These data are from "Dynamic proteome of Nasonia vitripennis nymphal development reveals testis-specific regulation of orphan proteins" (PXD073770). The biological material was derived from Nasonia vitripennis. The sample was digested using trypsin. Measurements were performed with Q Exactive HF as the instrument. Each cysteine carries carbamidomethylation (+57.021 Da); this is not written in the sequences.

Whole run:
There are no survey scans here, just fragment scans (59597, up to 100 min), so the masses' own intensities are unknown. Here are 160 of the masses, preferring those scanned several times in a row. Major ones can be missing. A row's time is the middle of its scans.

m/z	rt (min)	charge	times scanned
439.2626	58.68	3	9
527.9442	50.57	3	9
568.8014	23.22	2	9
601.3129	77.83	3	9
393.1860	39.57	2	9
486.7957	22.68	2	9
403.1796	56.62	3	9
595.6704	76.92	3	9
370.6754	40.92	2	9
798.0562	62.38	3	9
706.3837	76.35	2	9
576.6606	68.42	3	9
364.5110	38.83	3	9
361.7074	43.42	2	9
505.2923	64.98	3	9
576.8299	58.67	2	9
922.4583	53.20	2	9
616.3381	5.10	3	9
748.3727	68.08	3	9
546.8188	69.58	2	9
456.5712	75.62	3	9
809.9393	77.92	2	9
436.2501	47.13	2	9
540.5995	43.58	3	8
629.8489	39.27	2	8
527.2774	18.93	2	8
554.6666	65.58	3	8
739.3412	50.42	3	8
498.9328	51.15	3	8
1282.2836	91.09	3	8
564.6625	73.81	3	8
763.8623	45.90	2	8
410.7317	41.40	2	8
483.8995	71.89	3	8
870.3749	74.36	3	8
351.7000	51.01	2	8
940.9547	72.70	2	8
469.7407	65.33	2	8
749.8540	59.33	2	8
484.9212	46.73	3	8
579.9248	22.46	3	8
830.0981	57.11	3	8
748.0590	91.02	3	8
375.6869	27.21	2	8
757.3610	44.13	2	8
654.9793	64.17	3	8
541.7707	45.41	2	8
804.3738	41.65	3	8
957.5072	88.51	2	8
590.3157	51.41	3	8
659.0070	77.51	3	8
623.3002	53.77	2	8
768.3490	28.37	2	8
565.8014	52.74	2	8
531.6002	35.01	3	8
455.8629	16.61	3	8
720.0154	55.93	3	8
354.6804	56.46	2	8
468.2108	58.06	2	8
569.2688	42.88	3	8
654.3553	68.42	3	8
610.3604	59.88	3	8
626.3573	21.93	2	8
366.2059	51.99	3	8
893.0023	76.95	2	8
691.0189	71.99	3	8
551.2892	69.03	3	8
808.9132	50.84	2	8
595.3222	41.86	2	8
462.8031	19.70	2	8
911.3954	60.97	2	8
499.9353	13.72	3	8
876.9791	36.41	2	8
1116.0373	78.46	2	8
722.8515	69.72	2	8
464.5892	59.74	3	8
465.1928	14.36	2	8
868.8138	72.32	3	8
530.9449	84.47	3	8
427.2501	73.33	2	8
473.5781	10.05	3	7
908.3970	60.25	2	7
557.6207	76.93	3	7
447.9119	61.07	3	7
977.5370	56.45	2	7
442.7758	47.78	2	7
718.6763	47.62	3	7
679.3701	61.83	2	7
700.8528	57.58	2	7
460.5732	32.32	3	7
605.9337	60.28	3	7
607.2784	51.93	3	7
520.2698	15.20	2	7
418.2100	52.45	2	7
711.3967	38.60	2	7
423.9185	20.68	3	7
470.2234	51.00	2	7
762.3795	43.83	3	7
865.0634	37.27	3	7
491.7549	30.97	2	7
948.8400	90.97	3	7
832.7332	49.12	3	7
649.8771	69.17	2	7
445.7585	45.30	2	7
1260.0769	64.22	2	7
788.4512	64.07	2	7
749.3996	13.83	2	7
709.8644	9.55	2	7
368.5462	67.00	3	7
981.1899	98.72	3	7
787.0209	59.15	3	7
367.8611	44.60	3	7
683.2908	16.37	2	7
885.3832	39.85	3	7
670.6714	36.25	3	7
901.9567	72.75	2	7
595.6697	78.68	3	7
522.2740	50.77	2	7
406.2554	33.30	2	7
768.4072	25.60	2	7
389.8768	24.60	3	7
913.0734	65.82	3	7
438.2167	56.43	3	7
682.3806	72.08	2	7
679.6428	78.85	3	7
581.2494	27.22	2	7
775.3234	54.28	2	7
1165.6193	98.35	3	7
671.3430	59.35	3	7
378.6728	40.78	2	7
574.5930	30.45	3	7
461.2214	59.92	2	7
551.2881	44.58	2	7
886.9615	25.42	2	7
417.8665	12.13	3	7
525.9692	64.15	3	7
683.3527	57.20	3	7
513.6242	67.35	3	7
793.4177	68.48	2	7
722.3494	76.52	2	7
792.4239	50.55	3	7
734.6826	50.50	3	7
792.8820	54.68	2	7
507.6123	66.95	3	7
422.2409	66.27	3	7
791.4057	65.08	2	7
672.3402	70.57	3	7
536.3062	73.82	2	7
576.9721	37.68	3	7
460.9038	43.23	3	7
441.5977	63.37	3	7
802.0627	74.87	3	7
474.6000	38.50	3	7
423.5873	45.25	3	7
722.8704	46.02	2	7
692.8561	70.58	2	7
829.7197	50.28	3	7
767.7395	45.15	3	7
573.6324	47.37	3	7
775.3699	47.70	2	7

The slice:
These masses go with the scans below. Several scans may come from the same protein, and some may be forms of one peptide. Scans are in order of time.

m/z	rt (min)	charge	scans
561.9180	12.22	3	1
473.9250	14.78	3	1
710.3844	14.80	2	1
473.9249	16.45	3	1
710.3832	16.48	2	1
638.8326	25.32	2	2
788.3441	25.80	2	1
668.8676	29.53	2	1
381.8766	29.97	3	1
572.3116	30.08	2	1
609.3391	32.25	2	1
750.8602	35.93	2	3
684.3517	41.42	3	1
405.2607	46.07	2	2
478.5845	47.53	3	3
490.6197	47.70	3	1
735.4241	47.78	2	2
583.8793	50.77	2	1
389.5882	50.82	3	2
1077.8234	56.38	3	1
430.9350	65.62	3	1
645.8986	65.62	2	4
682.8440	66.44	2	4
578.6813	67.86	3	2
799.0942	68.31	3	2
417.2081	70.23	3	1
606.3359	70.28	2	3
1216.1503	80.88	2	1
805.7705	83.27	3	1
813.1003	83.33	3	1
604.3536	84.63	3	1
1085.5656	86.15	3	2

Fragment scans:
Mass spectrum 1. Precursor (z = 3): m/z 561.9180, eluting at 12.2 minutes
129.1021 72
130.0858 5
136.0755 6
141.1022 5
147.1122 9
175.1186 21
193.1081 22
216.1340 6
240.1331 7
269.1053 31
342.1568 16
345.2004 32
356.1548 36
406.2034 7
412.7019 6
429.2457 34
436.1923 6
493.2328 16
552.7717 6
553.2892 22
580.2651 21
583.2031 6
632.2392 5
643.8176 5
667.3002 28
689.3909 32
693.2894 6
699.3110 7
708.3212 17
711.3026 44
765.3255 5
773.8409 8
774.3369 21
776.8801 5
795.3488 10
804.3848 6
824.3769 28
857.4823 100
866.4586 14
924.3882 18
Peptide matches: {"HMEFSKEQSSSGSSR": "99%"}
Peak annotations:
  175.1186 y1
  406.2034 y4
  493.2328 y5
  580.2651 y6
  667.3002 y7
  795.3488 y8
  924.3882 y9
  708.3212 y13^2
  773.8409 y14^2
  269.1053 b2
  632.2392 b5
  699.3110 y13-18^2
  765.3255 y14-17^2
  436.1923 b7-18^2

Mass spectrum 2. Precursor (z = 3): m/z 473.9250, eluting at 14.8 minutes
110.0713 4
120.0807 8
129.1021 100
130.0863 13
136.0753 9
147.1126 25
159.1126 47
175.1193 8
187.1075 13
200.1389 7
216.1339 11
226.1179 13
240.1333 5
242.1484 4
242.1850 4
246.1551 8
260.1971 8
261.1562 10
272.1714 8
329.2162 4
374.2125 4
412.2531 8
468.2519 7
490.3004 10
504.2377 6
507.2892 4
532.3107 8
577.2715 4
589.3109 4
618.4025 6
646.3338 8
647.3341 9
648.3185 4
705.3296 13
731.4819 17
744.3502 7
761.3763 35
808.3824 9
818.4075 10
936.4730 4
Peptide matches: {"KNIQKGEDFVNK": "99%"}
Peak annotations:
  147.1126 y1
  261.1562 y2
  507.2892 y4
  808.3824 y7
  936.4730 y8
  589.3109 y10^2
  646.3338 y11^2
  129.1021 y1-18
  130.0863 y1-17
  226.1179 b2-17
  468.2519 precursor-17^3
  120.0807 imm(F)

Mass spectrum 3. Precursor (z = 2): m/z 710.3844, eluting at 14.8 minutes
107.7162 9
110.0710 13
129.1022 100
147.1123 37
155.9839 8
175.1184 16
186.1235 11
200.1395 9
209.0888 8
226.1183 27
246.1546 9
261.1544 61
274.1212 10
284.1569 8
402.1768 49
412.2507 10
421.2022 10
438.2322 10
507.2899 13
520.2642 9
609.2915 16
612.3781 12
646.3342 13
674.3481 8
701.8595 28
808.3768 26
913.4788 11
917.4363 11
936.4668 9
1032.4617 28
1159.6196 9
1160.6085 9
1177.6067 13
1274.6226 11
The same neutral mass as scan 2, in a different charge state and at about the same time. Recurring here: scan 2's y1, y2, y4, y7, y8 and y11^2.
Peptide matches: {"KNIQKGEDFVNK": "99%"}
Peak annotations:
  147.1123 y1
  261.1544 y2
  507.2899 y4
  808.3768 y7
  936.4668 y8
  1177.6067 y10
  646.3342 y11^2
  612.3781 b5
  913.4788 b8
  1159.6196 b10
  129.1022 y1-18
  1160.6085 y10-17
  1274.6226 y11-17
  226.1183 b2-17
  701.8595 precursor-17^2
  186.1235 internal KG

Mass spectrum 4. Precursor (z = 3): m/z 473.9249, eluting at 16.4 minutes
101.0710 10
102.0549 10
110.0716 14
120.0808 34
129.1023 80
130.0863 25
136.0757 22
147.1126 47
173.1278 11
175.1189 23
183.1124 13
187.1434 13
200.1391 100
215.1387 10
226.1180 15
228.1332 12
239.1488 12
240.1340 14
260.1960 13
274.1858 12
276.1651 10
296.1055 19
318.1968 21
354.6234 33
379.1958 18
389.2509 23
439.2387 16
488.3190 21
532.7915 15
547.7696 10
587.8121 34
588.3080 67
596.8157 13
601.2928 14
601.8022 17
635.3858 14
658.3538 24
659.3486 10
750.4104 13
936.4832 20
Peptide matches: {"NIQKGEDFVNKK": "99%"}
Peak annotations:
  147.1126 y1
  389.2509 y3
  488.3190 y4
  635.3858 y5
  318.1968 y5^2
  750.4104 y6
  936.4832 y8
  532.7915 y9^2
  596.8157 y10^2
  228.1332 b2
  129.1023 y1-18
  130.0863 y1-17
  587.8121 y10-18^2
  588.3080 y10-17^2
  200.1391 a2
  101.0710 imm(Q)
  102.0549 imm(E)
  120.0808 imm(F)

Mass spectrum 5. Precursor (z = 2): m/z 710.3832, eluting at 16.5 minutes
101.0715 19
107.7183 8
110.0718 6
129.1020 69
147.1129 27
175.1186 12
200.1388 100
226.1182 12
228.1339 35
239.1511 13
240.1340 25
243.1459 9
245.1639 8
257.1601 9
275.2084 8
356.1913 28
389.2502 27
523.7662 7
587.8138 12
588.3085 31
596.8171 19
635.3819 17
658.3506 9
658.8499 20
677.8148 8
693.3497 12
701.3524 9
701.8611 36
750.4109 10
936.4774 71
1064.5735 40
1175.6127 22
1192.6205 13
Same neutral mass as scan 4, at another charge and at about the same time. Recurring here: that scan's b2, y1, y3, y5, y6, y8 and y10^2.
Peptide matches: {"NIQKGEDFVNKK": "99%"}
Peak annotations:
  147.1129 y1
  275.2084 y2
  389.2502 y3
  635.3819 y5
  750.4109 y6
  936.4774 y8
  1064.5735 y9
  1192.6205 y10
  596.8171 y10^2
  228.1339 b2
  356.1913 b3
  129.1020 y1-18
  1175.6127 y10-17
  587.8138 y10-18^2
  588.3085 y10-17^2
  200.1388 a2
  701.8611 precursor-17^2
  243.1459 internal NK
  257.1601 internal QK
  101.0715 imm(Q)

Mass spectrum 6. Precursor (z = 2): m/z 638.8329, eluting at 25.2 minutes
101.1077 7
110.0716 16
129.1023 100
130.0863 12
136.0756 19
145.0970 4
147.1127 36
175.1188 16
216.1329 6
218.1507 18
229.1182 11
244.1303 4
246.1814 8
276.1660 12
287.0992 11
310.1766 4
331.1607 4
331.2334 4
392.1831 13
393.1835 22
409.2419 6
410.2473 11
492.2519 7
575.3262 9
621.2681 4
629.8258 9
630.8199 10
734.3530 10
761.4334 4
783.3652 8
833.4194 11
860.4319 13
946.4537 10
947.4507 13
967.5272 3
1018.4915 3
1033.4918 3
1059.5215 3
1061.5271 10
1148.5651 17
Peptide matches: {"KSDLVNCEIAK": "99%"}
Peak annotations:
  147.1127 y1
  218.1507 y2
  331.2334 y3
  734.3530 y6
  833.4194 y7
  1061.5271 y9
  1148.5651 y10
  216.1329 b2
  331.1607 b3
  1059.5215 b9
  129.1023 y1-18
  130.0863 y1-17
  101.1077 a1
  629.8258 precursor-18^2

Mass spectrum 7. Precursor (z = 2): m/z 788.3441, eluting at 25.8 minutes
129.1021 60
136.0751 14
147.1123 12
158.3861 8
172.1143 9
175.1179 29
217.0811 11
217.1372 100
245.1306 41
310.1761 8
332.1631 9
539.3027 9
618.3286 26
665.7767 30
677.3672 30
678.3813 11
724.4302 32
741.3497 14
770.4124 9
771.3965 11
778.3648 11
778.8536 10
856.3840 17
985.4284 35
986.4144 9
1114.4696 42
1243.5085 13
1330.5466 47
Peptide matches: {"MLSEEEDSDNHLR selected as M+1": "99%"}
Peak annotations:
  175.1179 y1
  539.3027 y4
  856.3840 y7
  985.4284 y8
  1114.4696 y9
  1243.5085 y10
  1330.5466 y11
  665.7767 y11^2
  245.1306 b2
  332.1631 b3
  217.1372 a2
  217.0811 internal SE

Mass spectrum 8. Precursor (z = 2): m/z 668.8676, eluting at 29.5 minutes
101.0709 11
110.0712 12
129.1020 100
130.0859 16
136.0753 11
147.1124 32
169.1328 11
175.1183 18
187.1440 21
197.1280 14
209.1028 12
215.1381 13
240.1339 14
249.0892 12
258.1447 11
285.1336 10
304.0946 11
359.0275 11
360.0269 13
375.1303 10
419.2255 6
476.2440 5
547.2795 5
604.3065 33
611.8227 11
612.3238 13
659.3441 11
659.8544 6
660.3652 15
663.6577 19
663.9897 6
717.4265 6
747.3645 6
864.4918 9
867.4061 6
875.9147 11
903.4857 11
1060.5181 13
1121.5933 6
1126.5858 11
Peptide matches: {"LTEQFKINSQK selected as M+1": "99%"}
Peak annotations:
  147.1124 y1
  476.2440 y4
  717.4265 y6
  864.4918 y7
  1121.5933 y9
  611.8227 y10^2
  215.1381 b2
  129.1020 y1-18
  130.0859 y1-17
  258.1447 y2-17
  197.1280 b2-18
  187.1440 a2
  659.8544 precursor-17^2
  101.0709 imm(Q)
  612.3238 y10^2 M+1

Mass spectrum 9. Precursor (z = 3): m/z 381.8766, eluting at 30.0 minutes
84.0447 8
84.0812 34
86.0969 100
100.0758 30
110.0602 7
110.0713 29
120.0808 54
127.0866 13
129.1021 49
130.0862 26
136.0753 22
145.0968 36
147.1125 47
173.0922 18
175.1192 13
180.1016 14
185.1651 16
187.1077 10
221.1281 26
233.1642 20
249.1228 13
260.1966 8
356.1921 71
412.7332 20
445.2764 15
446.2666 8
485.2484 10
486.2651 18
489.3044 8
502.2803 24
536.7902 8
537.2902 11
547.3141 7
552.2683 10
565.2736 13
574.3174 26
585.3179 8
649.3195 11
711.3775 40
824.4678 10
Peptide matches: {"ATFIHEAGGIK": "99%"}
Peak annotations:
  147.1125 y1
  260.1966 y2
  445.2764 y5
  574.3174 y6
  711.3775 y7
  356.1921 y7^2
  824.4678 y8
  412.7332 y8^2
  486.2651 y9^2
  536.7902 y10^2
  173.0922 b2
  129.1021 y1-18
  130.0862 y1-17
  145.0968 a2
  221.1281 internal TF-28
  249.1228 internal TF
  84.0447 imm(E-18)
  84.0812 imm(K-17)
  86.0969 imm(L/I)
  110.0713 imm(H)
  120.0808 imm(F)
  537.2902 y10^2 M+1

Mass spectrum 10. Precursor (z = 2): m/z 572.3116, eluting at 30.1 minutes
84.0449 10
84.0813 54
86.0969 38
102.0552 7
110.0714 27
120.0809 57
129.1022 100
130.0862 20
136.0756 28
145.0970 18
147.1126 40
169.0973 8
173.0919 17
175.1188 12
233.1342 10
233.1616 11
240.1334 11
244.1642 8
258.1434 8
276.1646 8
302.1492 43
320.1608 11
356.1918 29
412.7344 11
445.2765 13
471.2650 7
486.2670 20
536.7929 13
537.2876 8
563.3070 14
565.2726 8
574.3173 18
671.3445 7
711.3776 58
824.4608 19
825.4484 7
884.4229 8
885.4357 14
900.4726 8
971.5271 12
Same neutral mass as scan 9, at another charge and at about the same time. Shared peaks include scan 9's y5, y6, y7, y7^2, y8, y8^2, y9^2 and y10^2.
Peptide matches: {"ATFIHEAGGIK": "99%"}
Peak annotations:
  147.1126 y1
  445.2765 y5
  574.3173 y6
  711.3776 y7
  356.1918 y7^2
  824.4608 y8
  412.7344 y8^2
  971.5271 y9
  486.2670 y9^2
  536.7929 y10^2
  173.0919 b2
  320.1608 b3
  884.4229 b9
  129.1022 y1-18
  130.0862 y1-17
  302.1492 b3-18
  145.0970 a2
  563.3070 precursor-18^2
  84.0449 imm(E-18)
  84.0813 imm(K-17)
  86.0969 imm(L/I)
  102.0552 imm(E)
  110.0714 imm(H)
  120.0809 imm(F)

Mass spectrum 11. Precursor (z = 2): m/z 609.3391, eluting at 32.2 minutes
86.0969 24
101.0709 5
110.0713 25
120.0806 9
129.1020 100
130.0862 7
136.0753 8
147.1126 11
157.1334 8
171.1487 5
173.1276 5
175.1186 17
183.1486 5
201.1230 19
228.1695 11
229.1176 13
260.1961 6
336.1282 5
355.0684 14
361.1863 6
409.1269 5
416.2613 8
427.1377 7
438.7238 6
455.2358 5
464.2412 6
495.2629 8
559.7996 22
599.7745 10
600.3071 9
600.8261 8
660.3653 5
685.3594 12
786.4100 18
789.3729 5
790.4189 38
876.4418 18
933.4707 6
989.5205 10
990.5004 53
Peptide matches: {"VKGFTGPDQLR": "90%"}
Peak annotations:
  175.1186 y1
  416.2613 y3
  685.3594 y6
  786.4100 y7
  933.4707 y8
  990.5004 y9
  559.7996 y10^2
  228.1695 b2
  600.8261 precursor-17^2
  86.0969 imm(L/I)
  101.0709 imm(Q)
  120.0806 imm(F)

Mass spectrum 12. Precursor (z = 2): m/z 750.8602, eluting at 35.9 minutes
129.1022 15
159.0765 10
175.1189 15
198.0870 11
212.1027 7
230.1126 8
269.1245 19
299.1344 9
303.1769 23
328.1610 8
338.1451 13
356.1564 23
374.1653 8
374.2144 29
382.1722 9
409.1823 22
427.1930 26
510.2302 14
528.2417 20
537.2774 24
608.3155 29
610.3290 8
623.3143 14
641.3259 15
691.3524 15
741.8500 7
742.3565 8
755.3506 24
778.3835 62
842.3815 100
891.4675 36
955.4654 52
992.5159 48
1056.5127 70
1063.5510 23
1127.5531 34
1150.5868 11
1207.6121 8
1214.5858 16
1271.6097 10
Peptide matches: {"AGTGSATLSM(ox)AYAGAR": "99%"}
Peak annotations:
  175.1189 y1
  303.1769 y3
  374.2144 y4
  537.2774 y5
  608.3155 y6
  755.3506 y7
  842.3815 y8
  955.4654 y9
  1056.5127 y10
  1127.5531 y11
  1214.5858 y12
  1271.6097 y13
  230.1126 b3
  374.1653 b5
  691.3524 y7-64
  778.3835 y8-64
  891.4675 y9-64
  992.5159 y10-64
  1063.5510 y11-64
  1150.5868 y12-64
  1207.6121 y13-64
  212.1027 b3-18
  269.1245 b4-18
  356.1564 b5-18
  427.1930 b6-18
  528.2417 b7-18
  641.3259 b8-18
  741.8500 precursor-18^2
  159.0765 internal GT
  742.3565 precursor-18^2 M+1

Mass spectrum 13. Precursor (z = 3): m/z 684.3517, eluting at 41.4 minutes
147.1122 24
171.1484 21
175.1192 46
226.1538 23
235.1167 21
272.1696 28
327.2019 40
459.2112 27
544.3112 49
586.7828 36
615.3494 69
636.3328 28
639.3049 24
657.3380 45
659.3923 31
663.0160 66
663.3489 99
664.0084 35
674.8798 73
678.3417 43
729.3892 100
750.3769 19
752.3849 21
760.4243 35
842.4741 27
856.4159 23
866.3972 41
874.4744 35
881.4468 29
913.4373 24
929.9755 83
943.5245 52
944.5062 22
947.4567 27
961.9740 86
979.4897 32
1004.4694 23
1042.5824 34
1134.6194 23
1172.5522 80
Peptide matches: {"KPGM(ox)TRDDLFNTNASIVR": "90%"}
Peak annotations:
  175.1192 y1
  659.3923 y6
  760.4243 y7
  874.4744 y8
  1134.6194 y10
  913.4373 y16^2
  961.9740 y17^2
  226.1538 b2
  459.2112 b8^2
  752.3849 y13-17^2
  881.4468 y16-64^2
  929.9755 b17-18^2
  663.0160 precursor-64^3
  678.3417 precursor-18^3
  663.3489 precursor-64^3 M+1
Probable second peptide in the scan: EDRPDGPVLQAM(ox)PSEQIR/3 at m/z 685.34, with y6 729.3892, b8 866.3972, y8 947.4567, b9 979.4897

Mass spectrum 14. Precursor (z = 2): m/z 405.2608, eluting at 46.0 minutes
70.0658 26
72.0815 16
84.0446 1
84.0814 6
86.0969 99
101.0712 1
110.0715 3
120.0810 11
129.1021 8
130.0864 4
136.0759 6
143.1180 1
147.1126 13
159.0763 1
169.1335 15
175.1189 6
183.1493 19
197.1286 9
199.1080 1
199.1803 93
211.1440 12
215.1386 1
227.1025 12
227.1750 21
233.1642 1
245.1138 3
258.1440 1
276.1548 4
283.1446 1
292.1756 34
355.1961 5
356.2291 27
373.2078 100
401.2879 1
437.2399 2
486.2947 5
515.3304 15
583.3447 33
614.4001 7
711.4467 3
Peptide matches: {"LLPLPEK": "99%"}
Peak annotations:
  147.1126 y1
  276.1548 y2
  373.2078 y3
  486.2947 y4
  583.3447 y5
  292.1756 y5^2
  227.1750 b2
  129.1021 y1-18
  130.0864 y1-17
  258.1440 y2-18
  355.1961 y3-18
  199.1803 a2
  183.1493 internal LP-28
  199.1080 internal PE-28
  211.1440 internal LP
  227.1025 internal PE
  437.2399 internal PLPE
  70.0658 imm(P)
  84.0446 imm(E-18)
  84.0814 imm(K-17)
  86.0969 imm(L/I)
Probable second peptide in the scan: VPVNLLR/2 at m/z 405.76, with y1 175.1189, b2 197.1286, y3 401.2879, y4 515.3304, y5 614.4001, y6 711.4467

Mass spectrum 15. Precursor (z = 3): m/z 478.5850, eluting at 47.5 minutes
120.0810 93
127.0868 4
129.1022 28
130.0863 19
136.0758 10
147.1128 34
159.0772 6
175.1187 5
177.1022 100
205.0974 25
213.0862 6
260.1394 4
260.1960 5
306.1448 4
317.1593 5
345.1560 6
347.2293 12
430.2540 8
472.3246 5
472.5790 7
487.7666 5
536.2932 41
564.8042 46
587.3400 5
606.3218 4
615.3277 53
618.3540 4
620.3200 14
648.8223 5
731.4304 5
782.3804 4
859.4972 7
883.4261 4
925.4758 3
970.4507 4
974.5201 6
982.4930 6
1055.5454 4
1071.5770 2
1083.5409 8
Peptide matches: {"GFTGPDQLRDSLK": "99%"}
Peak annotations:
  147.1128 y1
  260.1960 y2
  347.2293 y3
  618.3540 y5
  859.4972 y7
  430.2540 y7^2
  974.5201 y8
  487.7666 y8^2
  1071.5770 y9
  536.2932 y9^2
  564.8042 y10^2
  615.3277 y11^2
  205.0974 b2
  306.1448 b3
  129.1022 y1-18
  130.0863 y1-17
  606.3218 y11-18^2
  345.1560 b4-18
  177.1022 a2
  472.5790 precursor-18^3
  159.0772 internal TG
  213.0862 internal PD
  120.0810 imm(F)

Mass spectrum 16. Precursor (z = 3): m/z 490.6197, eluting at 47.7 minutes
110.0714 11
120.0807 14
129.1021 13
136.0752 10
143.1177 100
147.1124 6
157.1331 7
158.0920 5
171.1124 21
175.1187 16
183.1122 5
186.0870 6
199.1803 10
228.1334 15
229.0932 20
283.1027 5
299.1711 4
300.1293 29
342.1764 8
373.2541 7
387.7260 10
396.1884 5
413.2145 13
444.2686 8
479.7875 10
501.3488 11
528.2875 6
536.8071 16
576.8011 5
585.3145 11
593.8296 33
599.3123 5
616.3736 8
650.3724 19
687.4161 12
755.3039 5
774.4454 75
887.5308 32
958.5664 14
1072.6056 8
Peptide matches: {"GIINNAISADKVVR": "99%"}
Peak annotations:
  175.1187 y1
  373.2541 y3
  501.3488 y4
  616.3736 y5
  687.4161 y6
  774.4454 y7
  387.7260 y7^2
  887.5308 y8
  444.2686 y8^2
  958.5664 y9
  479.7875 y9^2
  1072.6056 y10
  536.8071 y10^2
  593.8296 y11^2
  650.3724 y12^2
  171.1124 b2
  158.0920 y1-17
  585.3145 y11-17^2
  143.1177 a2
  186.0870 internal NA
  228.1334 internal IN
  229.0932 internal NN
  299.1711 internal NAI
  300.1293 internal NNA
  342.1764 internal INN
  413.2145 internal INNA

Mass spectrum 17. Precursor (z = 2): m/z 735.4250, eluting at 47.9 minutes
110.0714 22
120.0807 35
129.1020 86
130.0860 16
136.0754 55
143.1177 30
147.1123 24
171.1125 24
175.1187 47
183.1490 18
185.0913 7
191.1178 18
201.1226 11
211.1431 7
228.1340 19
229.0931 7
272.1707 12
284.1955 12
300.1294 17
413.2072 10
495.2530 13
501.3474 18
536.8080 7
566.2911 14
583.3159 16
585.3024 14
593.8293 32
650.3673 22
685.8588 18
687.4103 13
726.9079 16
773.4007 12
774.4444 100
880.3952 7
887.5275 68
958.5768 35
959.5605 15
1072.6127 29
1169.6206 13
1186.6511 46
The same neutral mass as scan 16, in a different charge state and at about the same time. Shared peaks include that scan's y4, y6, y7, y8, y10, y10^2, y11^2 and y12^2.
Peptide matches: {"GIINNAISADKVVR": "99%"}
Peak annotations:
  175.1187 y1
  501.3474 y4
  687.4103 y6
  774.4444 y7
  887.5275 y8
  1072.6127 y10
  536.8080 y10^2
  1186.6511 y11
  593.8293 y11^2
  650.3673 y12^2
  171.1125 b2
  284.1955 b3
  583.3159 b6
  1169.6206 y11-17
  495.2530 b5-17
  566.2911 b6-17
  143.1177 a2
  726.9079 precursor-17^2
  201.1226 internal IS
  228.1340 internal IN
  229.0931 internal NN
  300.1294 internal NNA

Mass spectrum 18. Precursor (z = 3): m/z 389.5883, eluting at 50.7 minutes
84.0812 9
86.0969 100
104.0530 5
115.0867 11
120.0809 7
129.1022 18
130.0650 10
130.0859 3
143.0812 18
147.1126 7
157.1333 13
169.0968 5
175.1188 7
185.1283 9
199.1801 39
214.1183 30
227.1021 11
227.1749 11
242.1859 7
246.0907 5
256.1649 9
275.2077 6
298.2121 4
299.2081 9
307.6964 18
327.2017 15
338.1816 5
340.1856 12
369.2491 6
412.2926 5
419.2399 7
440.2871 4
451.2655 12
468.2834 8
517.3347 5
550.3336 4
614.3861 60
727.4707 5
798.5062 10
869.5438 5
Peptide matches: {"LLAAAIPELKK": "99%"}
Peak annotations:
  147.1126 y1
  275.2077 y2
  517.3347 y4
  614.3861 y5
  307.6964 y5^2
  727.4707 y6
  798.5062 y7
  869.5438 y8
  227.1749 b2
  298.2121 b3
  369.2491 b4
  440.2871 b5
  129.1022 y1-18
  130.0859 y1-17
  199.1801 a2
  412.2926 a5
  115.0867 internal AA-28
  143.0812 internal AA
  157.1333 internal LA-28
  185.1283 internal LA
  214.1183 internal AAA
  227.1021 internal PE
  242.1859 internal LK
  256.1649 internal LAA
  327.2017 internal LAAA
  340.1856 internal IPE
  468.2834 internal PELK
  84.0812 imm(K-17)
  86.0969 imm(L/I)

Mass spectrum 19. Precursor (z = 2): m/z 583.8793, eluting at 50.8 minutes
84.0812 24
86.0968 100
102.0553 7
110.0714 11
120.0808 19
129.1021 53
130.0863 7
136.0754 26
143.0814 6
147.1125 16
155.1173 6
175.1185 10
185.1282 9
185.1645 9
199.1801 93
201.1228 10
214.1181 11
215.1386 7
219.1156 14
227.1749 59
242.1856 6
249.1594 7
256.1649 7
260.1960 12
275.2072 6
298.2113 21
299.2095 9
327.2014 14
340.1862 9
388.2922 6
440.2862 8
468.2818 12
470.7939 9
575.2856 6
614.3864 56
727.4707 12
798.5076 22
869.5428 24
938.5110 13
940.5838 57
The same neutral mass as scan 18, in a different charge state and at about the same time. The peaks in common include that scan's b3, b5, y1, y2, y5, y6, y7 and y8.
Peptide matches: {"LLAAAIPELKK": "99%"}
Peak annotations:
  147.1125 y1
  275.2072 y2
  388.2922 y3
  614.3864 y5
  727.4707 y6
  798.5076 y7
  869.5428 y8
  940.5838 y9
  470.7939 y9^2
  227.1749 b2
  298.2113 b3
  440.2862 b5
  129.1021 y1-18
  130.0863 y1-17
  199.1801 a2
  143.0814 internal AA
  185.1282 internal LA
  214.1181 internal AAA
  242.1856 internal LK
  256.1649 internal LAA
  327.2014 internal LAAA
  340.1862 internal IPE
  468.2818 internal PELK
  84.0812 imm(K-17)
  86.0968 imm(L/I)
  102.0553 imm(E)

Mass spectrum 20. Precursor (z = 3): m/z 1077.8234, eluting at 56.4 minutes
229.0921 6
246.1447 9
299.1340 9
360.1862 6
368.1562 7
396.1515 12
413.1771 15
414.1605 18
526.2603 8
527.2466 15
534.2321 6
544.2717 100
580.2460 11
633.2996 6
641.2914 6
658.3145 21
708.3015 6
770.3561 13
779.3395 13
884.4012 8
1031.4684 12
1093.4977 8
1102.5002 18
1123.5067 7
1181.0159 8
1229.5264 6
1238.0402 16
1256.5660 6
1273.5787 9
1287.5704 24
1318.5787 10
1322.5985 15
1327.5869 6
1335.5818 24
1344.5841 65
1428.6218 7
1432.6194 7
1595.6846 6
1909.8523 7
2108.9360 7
Peptide matches: {"YNQQVHNFASENYSNIAQHDNVNPSGGNL": "99%"}
Peak annotations:
  246.1447 y2
  360.1862 y4
  544.2717 y6
  658.3145 y7
  1123.5067 y11
  1322.5985 y13
  534.2321 b4
  633.2996 b5
  770.3561 b6
  884.4012 b7
  1031.4684 b8
  1102.5002 b9
  1318.5787 b11
  1432.6194 b12
  1595.6846 b13
  1909.8523 b16
  2108.9360 b18
  1181.0159 b20^2
  1238.0402 b21^2
  1287.5704 b22^2
  1344.5841 b23^2
  526.2603 y6-18
  527.2466 y6-17
  641.2914 y7-17
  708.3015 b12-17^2
  1229.5264 b21-17^2
  1335.5818 b23-18^2
  229.0921 internal GGN
  299.1340 internal NPS
  413.1771 internal PSGGN

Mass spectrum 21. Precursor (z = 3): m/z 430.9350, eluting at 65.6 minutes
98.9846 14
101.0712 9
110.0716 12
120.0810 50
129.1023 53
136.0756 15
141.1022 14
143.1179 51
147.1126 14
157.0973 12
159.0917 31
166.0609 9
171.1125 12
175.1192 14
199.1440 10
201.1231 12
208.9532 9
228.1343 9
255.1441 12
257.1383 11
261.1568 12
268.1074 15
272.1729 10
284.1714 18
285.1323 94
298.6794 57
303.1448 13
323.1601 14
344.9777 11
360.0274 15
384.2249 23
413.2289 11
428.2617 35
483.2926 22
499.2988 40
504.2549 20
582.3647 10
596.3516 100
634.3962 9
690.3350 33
Peptide matches: {"GVQVVVIPAGVPR": "99%"}
Peak annotations:
  175.1192 y1
  272.1729 y2
  428.2617 y4
  499.2988 y5
  596.3516 y6
  298.6794 y6^2
  157.0973 b2
  384.2249 b4
  483.2926 b5
  582.3647 b6
  255.1441 y2-17
  129.1023 a2
  199.1440 internal VV
  228.1343 internal VQ
  101.0712 imm(Q)

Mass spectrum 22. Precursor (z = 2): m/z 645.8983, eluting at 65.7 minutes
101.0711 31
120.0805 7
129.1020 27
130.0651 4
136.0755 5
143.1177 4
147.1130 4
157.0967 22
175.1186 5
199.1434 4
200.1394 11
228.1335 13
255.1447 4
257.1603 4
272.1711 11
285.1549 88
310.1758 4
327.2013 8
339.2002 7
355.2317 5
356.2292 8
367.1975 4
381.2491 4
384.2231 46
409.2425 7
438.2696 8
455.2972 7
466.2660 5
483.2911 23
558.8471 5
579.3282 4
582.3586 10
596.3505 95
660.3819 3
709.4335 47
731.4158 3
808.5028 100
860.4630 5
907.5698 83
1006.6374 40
The same neutral mass as scan 21, at another charge and at about the same time. Shared peaks include that scan's b2, b4, b5, b6, y1, y2 and y6.
Peptide matches: {"GVQVVVIPAGVPR": "99%"}
Peak annotations:
  175.1186 y1
  272.1711 y2
  596.3505 y6
  709.4335 y7
  808.5028 y8
  907.5698 y9
  1006.6374 y10
  157.0967 b2
  285.1549 b3
  384.2231 b4
  483.2911 b5
  582.3586 b6
  255.1447 y2-17
  579.3282 y6-17
  367.1975 b4-17
  466.2660 b5-17
  129.1020 a2
  257.1603 a3
  356.2292 a4
  455.2972 a5
  199.1434 internal VV
  200.1394 internal VQ-28
  228.1335 internal VQ
  327.2013 internal VQV
  339.2002 internal IPAG
  381.2491 internal VIPA
  101.0711 imm(Q)

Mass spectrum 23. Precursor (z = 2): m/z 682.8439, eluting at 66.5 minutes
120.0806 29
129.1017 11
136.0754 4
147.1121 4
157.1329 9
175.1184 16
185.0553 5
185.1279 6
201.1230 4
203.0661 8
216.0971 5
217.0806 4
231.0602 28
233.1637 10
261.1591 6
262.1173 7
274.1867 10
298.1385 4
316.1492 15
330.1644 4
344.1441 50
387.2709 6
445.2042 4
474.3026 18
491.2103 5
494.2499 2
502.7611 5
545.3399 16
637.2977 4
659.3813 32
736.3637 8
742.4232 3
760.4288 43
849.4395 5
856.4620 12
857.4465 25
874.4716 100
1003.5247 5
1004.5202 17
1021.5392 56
Compared with scan 13, this peptide measures about 686.36 Da lighter. Recurring here: that scan's y1, y6, y7 and y8.
Peptide matches: {"DDLFNTNASIVR": "99%"}
Peak annotations:
  175.1184 y1
  274.1867 y2
  387.2709 y3
  474.3026 y4
  545.3399 y5
  659.3813 y6
  760.4288 y7
  874.4716 y8
  1021.5392 y9
  231.0602 b2
  344.1441 b3
  491.2103 b4
  742.4232 y7-18
  856.4620 y8-18
  857.4465 y8-17
  1003.5247 y9-18
  1004.5202 y9-17
  502.7611 y9-17^2
  203.0661 a2
  316.1492 a3
  201.1230 internal SI
  216.0971 internal NT
  233.1637 internal LF-28
  261.1591 internal LF
  262.1173 internal FN
  120.0806 imm(F)

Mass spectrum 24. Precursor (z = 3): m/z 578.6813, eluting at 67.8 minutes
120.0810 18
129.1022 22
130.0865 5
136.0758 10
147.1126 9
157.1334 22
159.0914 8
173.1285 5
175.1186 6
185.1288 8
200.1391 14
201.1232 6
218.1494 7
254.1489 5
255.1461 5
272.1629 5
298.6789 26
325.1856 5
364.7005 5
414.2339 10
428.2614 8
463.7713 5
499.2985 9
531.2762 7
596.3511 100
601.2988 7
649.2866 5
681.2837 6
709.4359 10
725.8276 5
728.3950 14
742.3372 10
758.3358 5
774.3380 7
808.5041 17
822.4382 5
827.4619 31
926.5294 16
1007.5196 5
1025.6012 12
Against scan 21, the neutral mass is about 443.24 Da heavier. The peaks in common include scan 21's y1, y4, y5, y6 and y6^2. Shifted by that mass: that scan's b4 to 827.4619 (b8 here), b5 to 926.5294 (b9 here), b6 to 1025.6012 (b10 here).
Peptide matches: {"DSLKGVQVVVIPAGVPR": "99%"}
Peak annotations:
  175.1186 y1
  428.2614 y4
  499.2985 y5
  596.3511 y6
  298.6789 y6^2
  709.4359 y7
  808.5041 y8
  728.3950 b7
  364.7005 b7^2
  827.4619 b8
  414.2339 b8^2
  926.5294 b9
  463.7713 b9^2
  1025.6012 b10
  255.1461 y2-17
  173.1285 internal SL-28
  201.1232 internal SL
  254.1489 internal GVP
  325.1856 internal PAGV

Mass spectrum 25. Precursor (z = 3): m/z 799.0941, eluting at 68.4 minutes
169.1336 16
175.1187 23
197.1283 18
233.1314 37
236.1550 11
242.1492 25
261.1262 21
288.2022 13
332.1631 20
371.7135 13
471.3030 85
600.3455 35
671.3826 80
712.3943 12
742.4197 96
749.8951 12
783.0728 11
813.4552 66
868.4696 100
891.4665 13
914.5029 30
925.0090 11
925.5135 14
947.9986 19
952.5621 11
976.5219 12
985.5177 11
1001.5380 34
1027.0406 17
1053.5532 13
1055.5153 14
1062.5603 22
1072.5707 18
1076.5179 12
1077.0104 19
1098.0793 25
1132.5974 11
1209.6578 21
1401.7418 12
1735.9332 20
Peptide matches: {"M(ox)IANTIPTGSAIQESHVVIELR": "90%"}
Peak annotations:
  175.1187 y1
  288.2022 y2
  952.5621 y8
  1209.6578 y10
  1735.9332 y16
  868.4696 y16^2
  925.0090 y17^2
  261.1262 b2
  332.1631 b3
  197.1283 b2-64
  1055.5153 b11-18
  233.1314 a2
  925.5135 y17^2 M+1

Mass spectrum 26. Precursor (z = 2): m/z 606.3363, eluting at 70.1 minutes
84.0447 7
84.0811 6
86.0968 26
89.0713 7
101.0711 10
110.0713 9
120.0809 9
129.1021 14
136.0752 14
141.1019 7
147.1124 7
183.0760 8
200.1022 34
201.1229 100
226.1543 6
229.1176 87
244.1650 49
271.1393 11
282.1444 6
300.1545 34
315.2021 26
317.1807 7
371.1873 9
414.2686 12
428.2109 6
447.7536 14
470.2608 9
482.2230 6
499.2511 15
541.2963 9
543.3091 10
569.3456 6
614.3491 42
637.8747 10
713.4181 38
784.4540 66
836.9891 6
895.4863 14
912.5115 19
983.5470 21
Peptide matches: {"DLAQAVAEVAPK": "99%"}
Peak annotations:
  147.1124 y1
  244.1650 y2
  315.2021 y3
  414.2686 y4
  543.3091 y5
  614.3491 y6
  713.4181 y7
  784.4540 y8
  912.5115 y9
  983.5470 y10
  229.1176 b2
  300.1545 b3
  428.2109 b4
  499.2511 b5
  129.1021 y1-18
  226.1543 y2-18
  895.4863 y9-17
  447.7536 y9-18^2
  282.1444 b3-18
  482.2230 b5-17
  201.1229 a2
  200.1022 internal AQ
  271.1393 internal AQA
  84.0447 imm(E-18)
  84.0811 imm(K-17)
  86.0968 imm(L/I)
  101.0711 imm(Q)

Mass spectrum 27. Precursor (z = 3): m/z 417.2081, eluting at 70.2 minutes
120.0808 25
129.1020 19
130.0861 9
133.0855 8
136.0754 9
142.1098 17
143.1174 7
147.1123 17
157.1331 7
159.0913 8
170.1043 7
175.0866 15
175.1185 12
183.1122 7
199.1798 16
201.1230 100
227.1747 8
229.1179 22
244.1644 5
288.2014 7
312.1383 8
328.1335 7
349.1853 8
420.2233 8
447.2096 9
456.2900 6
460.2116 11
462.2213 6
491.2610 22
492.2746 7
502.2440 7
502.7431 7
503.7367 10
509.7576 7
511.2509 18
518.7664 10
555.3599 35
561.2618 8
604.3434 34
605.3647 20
Peptide matches: unidentified

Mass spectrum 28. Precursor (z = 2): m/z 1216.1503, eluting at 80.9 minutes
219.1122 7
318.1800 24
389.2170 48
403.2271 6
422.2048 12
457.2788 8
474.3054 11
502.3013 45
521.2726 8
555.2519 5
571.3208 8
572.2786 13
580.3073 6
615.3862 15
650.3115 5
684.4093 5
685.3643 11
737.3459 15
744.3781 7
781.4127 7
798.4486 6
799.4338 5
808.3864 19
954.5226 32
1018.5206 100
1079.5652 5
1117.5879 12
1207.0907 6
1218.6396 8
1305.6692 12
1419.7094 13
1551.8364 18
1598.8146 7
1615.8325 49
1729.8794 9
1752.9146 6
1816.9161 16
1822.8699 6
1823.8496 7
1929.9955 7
Peptide matches: {"AFVAIISNPVNSTVPIASEVM(ox)QK": "99%"}
Peak annotations:
  422.2048 y3
  521.2726 y4
  650.3115 y5
  737.3459 y6
  808.3864 y7
  1018.5206 y9
  1117.5879 y10
  1218.6396 y11
  1305.6692 y12
  1419.7094 y13
  1615.8325 y15
  1729.8794 y16
  1816.9161 y17
  1929.9955 y18
  219.1122 b2
  318.1800 b3
  389.2170 b4
  502.3013 b5
  615.3862 b6
  457.2788 y4-64
  954.5226 y9-64
  1551.8364 y15-64
  1598.8146 y15-17
  1752.9146 y17-64
  684.4093 b7-18
  798.4486 b8-18
  799.4338 b8-17
  474.3054 a5

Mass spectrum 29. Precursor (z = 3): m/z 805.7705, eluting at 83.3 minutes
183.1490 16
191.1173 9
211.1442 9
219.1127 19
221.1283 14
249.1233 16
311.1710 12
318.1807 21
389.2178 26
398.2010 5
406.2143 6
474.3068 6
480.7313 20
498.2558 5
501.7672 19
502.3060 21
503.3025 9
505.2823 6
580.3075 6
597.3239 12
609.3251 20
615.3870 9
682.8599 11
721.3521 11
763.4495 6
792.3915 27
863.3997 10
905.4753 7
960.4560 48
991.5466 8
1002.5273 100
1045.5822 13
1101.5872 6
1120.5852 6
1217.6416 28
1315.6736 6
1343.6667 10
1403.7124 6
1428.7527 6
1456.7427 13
Relative to scan 28, this peptide measures about 16.00 Da lighter. Recurring here: scan 28's b2, b3, b4, b5 and b6. Moved by the same mass: scan 28's y3 to 406.2143, y4 to 505.2823, y6 to 721.3521, y7 to 792.3915, y9 to 1002.5273.
Peptide matches: {"AFVAIISNPVNSTVPIASEVMQK": "99%"}
Peak annotations:
  406.2143 y3
  505.2823 y4
  721.3521 y6
  792.3915 y7
  905.4753 y8
  1002.5273 y9
  501.7672 y9^2
  1101.5872 y10
  1403.7124 y13
  219.1127 b2
  318.1807 b3
  389.2178 b4
  502.3060 b5
  615.3870 b6
  191.1173 a2
  474.3068 a5
  183.1490 internal PI-28
  211.1442 internal PI
  311.1710 internal NPV
  398.2010 internal SNPV
  498.2558 internal PIASE
  597.3239 internal PIASEV

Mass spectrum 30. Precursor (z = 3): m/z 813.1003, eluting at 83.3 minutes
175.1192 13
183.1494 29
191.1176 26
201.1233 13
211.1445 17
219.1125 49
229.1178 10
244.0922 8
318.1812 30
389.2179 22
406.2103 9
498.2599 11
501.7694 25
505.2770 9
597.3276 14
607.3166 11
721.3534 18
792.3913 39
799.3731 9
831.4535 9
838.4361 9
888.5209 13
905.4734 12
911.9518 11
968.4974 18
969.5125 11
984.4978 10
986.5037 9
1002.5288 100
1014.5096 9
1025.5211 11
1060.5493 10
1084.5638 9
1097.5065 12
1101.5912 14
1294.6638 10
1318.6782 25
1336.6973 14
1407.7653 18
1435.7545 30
Peptide matches: no confident match

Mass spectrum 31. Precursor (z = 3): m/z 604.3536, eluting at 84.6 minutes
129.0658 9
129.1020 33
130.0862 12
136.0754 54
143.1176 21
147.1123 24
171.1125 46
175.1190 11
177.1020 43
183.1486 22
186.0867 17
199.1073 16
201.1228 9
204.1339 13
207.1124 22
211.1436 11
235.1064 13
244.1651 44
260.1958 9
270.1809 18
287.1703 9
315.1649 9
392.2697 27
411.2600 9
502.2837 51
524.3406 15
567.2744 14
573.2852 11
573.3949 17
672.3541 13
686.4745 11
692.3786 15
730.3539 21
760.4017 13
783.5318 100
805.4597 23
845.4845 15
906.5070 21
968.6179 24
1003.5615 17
Peptide matches: {"VAVMGASGGIGQPLSLLLK": "99%"}
Peak annotations:
  147.1123 y1
  260.1958 y2
  573.3949 y5
  686.4745 y6
  783.5318 y7
  392.2697 y7^2
  968.6179 y9
  171.1125 b2
  270.1809 b3
  730.3539 b9
  129.1020 y1-18
  130.0862 y1-17
  143.1176 a2
  315.1649 internal SGGI
  411.2600 internal PLSL
  524.3406 internal PLSLL

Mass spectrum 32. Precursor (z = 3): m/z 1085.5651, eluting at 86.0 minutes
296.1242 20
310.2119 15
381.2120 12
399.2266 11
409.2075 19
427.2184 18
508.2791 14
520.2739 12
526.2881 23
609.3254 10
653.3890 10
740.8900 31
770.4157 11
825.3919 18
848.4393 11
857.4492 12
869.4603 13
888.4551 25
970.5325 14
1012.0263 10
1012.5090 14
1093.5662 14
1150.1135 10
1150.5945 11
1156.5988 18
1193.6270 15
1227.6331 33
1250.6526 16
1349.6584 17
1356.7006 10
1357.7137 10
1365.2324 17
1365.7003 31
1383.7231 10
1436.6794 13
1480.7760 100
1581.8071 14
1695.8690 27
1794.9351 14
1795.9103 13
Peptide matches: {"ESPLVTELSLYDIVNTPGVAADLSHINTASK": "99%"}
Peak annotations:
  520.2739 y5
  770.4157 y7
  857.4492 y8
  970.5325 y9
  1156.5988 y11
  1227.6331 y12
  1383.7231 y14
  1480.7760 y15
  740.8900 y15^2
  1695.8690 y17
  848.4393 y17^2
  1794.9351 y18
  1012.0263 y20^2
  1093.5662 y21^2
  1193.6270 y23^2
  427.2184 b4
  526.2881 b5
  869.4603 b8
  1356.7006 y26-17^2
  296.1242 b3-18
  409.2075 b4-18
  508.2791 b5-18
  609.3254 b6-18
  399.2266 a4
  310.2119 internal PLV
  653.3890 internal PLVTEL

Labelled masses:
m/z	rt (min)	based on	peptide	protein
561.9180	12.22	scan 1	HMEFSKEQSSSGSSR	BRO1 domain-containing protein (A0A7M7QBR5)
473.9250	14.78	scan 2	KNIQKGEDFVNK	Malate dehydrogenase (A0A7M7Q803)
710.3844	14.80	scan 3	KNIQKGEDFVNK	Malate dehydrogenase (A0A7M7Q803)
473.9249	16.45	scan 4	NIQKGEDFVNKK	Malate dehydrogenase (A0A7M7Q803)
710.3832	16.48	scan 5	NIQKGEDFVNKK	Malate dehydrogenase (A0A7M7Q803)
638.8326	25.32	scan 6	KSDLVNCEIAK	BRO1 domain-containing protein (A0A7M7QBR5)
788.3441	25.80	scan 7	MLSEEEDSDNHLR selected as M+1	BRO1 domain-containing protein (A0A7M7QBR5)
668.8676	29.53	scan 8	LTEQFKINSQK selected as M+1	BRO1 domain-containing protein (A0A7M7QBR5)
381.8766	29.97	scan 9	ATFIHEAGGIK	BRO1 domain-containing protein (A0A7M7QBR5)
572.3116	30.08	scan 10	ATFIHEAGGIK	BRO1 domain-containing protein (A0A7M7QBR5)
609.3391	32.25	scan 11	VKGFTGPDQLR	Malate dehydrogenase (A0A7M7Q803)
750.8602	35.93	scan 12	AGTGSATLSM(ox)AYAGAR	Malate dehydrogenase (A0A7M7Q803)
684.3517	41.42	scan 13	KPGM(ox)TRDDLFNTNASIVR	Malate dehydrogenase (A0A7M7Q803)
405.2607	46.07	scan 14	LLPLPEK	BRO1 domain-containing protein (A0A7M7QBR5)
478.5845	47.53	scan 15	GFTGPDQLRDSLK	Malate dehydrogenase (A0A7M7Q803)
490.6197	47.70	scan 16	GIINNAISADKVVR	BRO1 domain-containing protein (A0A7M7QBR5)
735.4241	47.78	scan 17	GIINNAISADKVVR	BRO1 domain-containing protein (A0A7M7QBR5)
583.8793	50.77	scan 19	LLAAAIPELKK	Malate dehydrogenase (A0A7M7Q803)
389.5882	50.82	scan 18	LLAAAIPELKK	Malate dehydrogenase (A0A7M7Q803)
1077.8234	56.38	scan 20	YNQQVHNFASENYSNIAQHDNVNPSGGNL	BRO1 domain-containing protein (A0A7M7QBR5)
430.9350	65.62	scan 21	GVQVVVIPAGVPR	Malate dehydrogenase (A0A7M7Q803)
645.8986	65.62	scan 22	GVQVVVIPAGVPR	Malate dehydrogenase (A0A7M7Q803)
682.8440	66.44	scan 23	DDLFNTNASIVR	Malate dehydrogenase (A0A7M7Q803)
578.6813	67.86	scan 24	DSLKGVQVVVIPAGVPR	Malate dehydrogenase (A0A7M7Q803)
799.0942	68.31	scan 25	M(ox)IANTIPTGSAIQESHVVIELR	BRO1 domain-containing protein (A0A7M7QBR5)
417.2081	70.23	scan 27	not assigned	-
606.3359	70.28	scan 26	DLAQAVAEVAPK	Malate dehydrogenase (A0A7M7Q803)
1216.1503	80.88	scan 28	AFVAIISNPVNSTVPIASEVM(ox)QK	Malate dehydrogenase (A0A7M7Q803)
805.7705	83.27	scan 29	AFVAIISNPVNSTVPIASEVMQK	Malate dehydrogenase (A0A7M7Q803)
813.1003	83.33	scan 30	not assigned	-
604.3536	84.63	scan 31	VAVMGASGGIGQPLSLLLK	Malate dehydrogenase (A0A7M7Q803)
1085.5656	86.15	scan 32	ESPLVTELSLYDIVNTPGVAADLSHINTASK	Malate dehydrogenase (A0A7M7Q803)

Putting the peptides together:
- Scans 1, 6, 7, 8, 9, 10, 14, 16, 17, 20 and 25: 9 peptides of BRO1 domain-containing protein (A0A7M7QBR5). These scans cover residues 339-345, 373-383, 420-430, 456-468, 483-493, 496-509, 528-549, 629-643 and 781-809 of its 809 residues.
- Scans 2, 3, 4, 5, 11, 12, 13, 15, 18, 19, 21, 22, 23, 24, 26, 28, 29, 31 and 32: 14 peptides of Malate dehydrogenase (A0A7M7Q803). These scans cover residues 30-160, 245-260 and 318-340 of its 341 residues.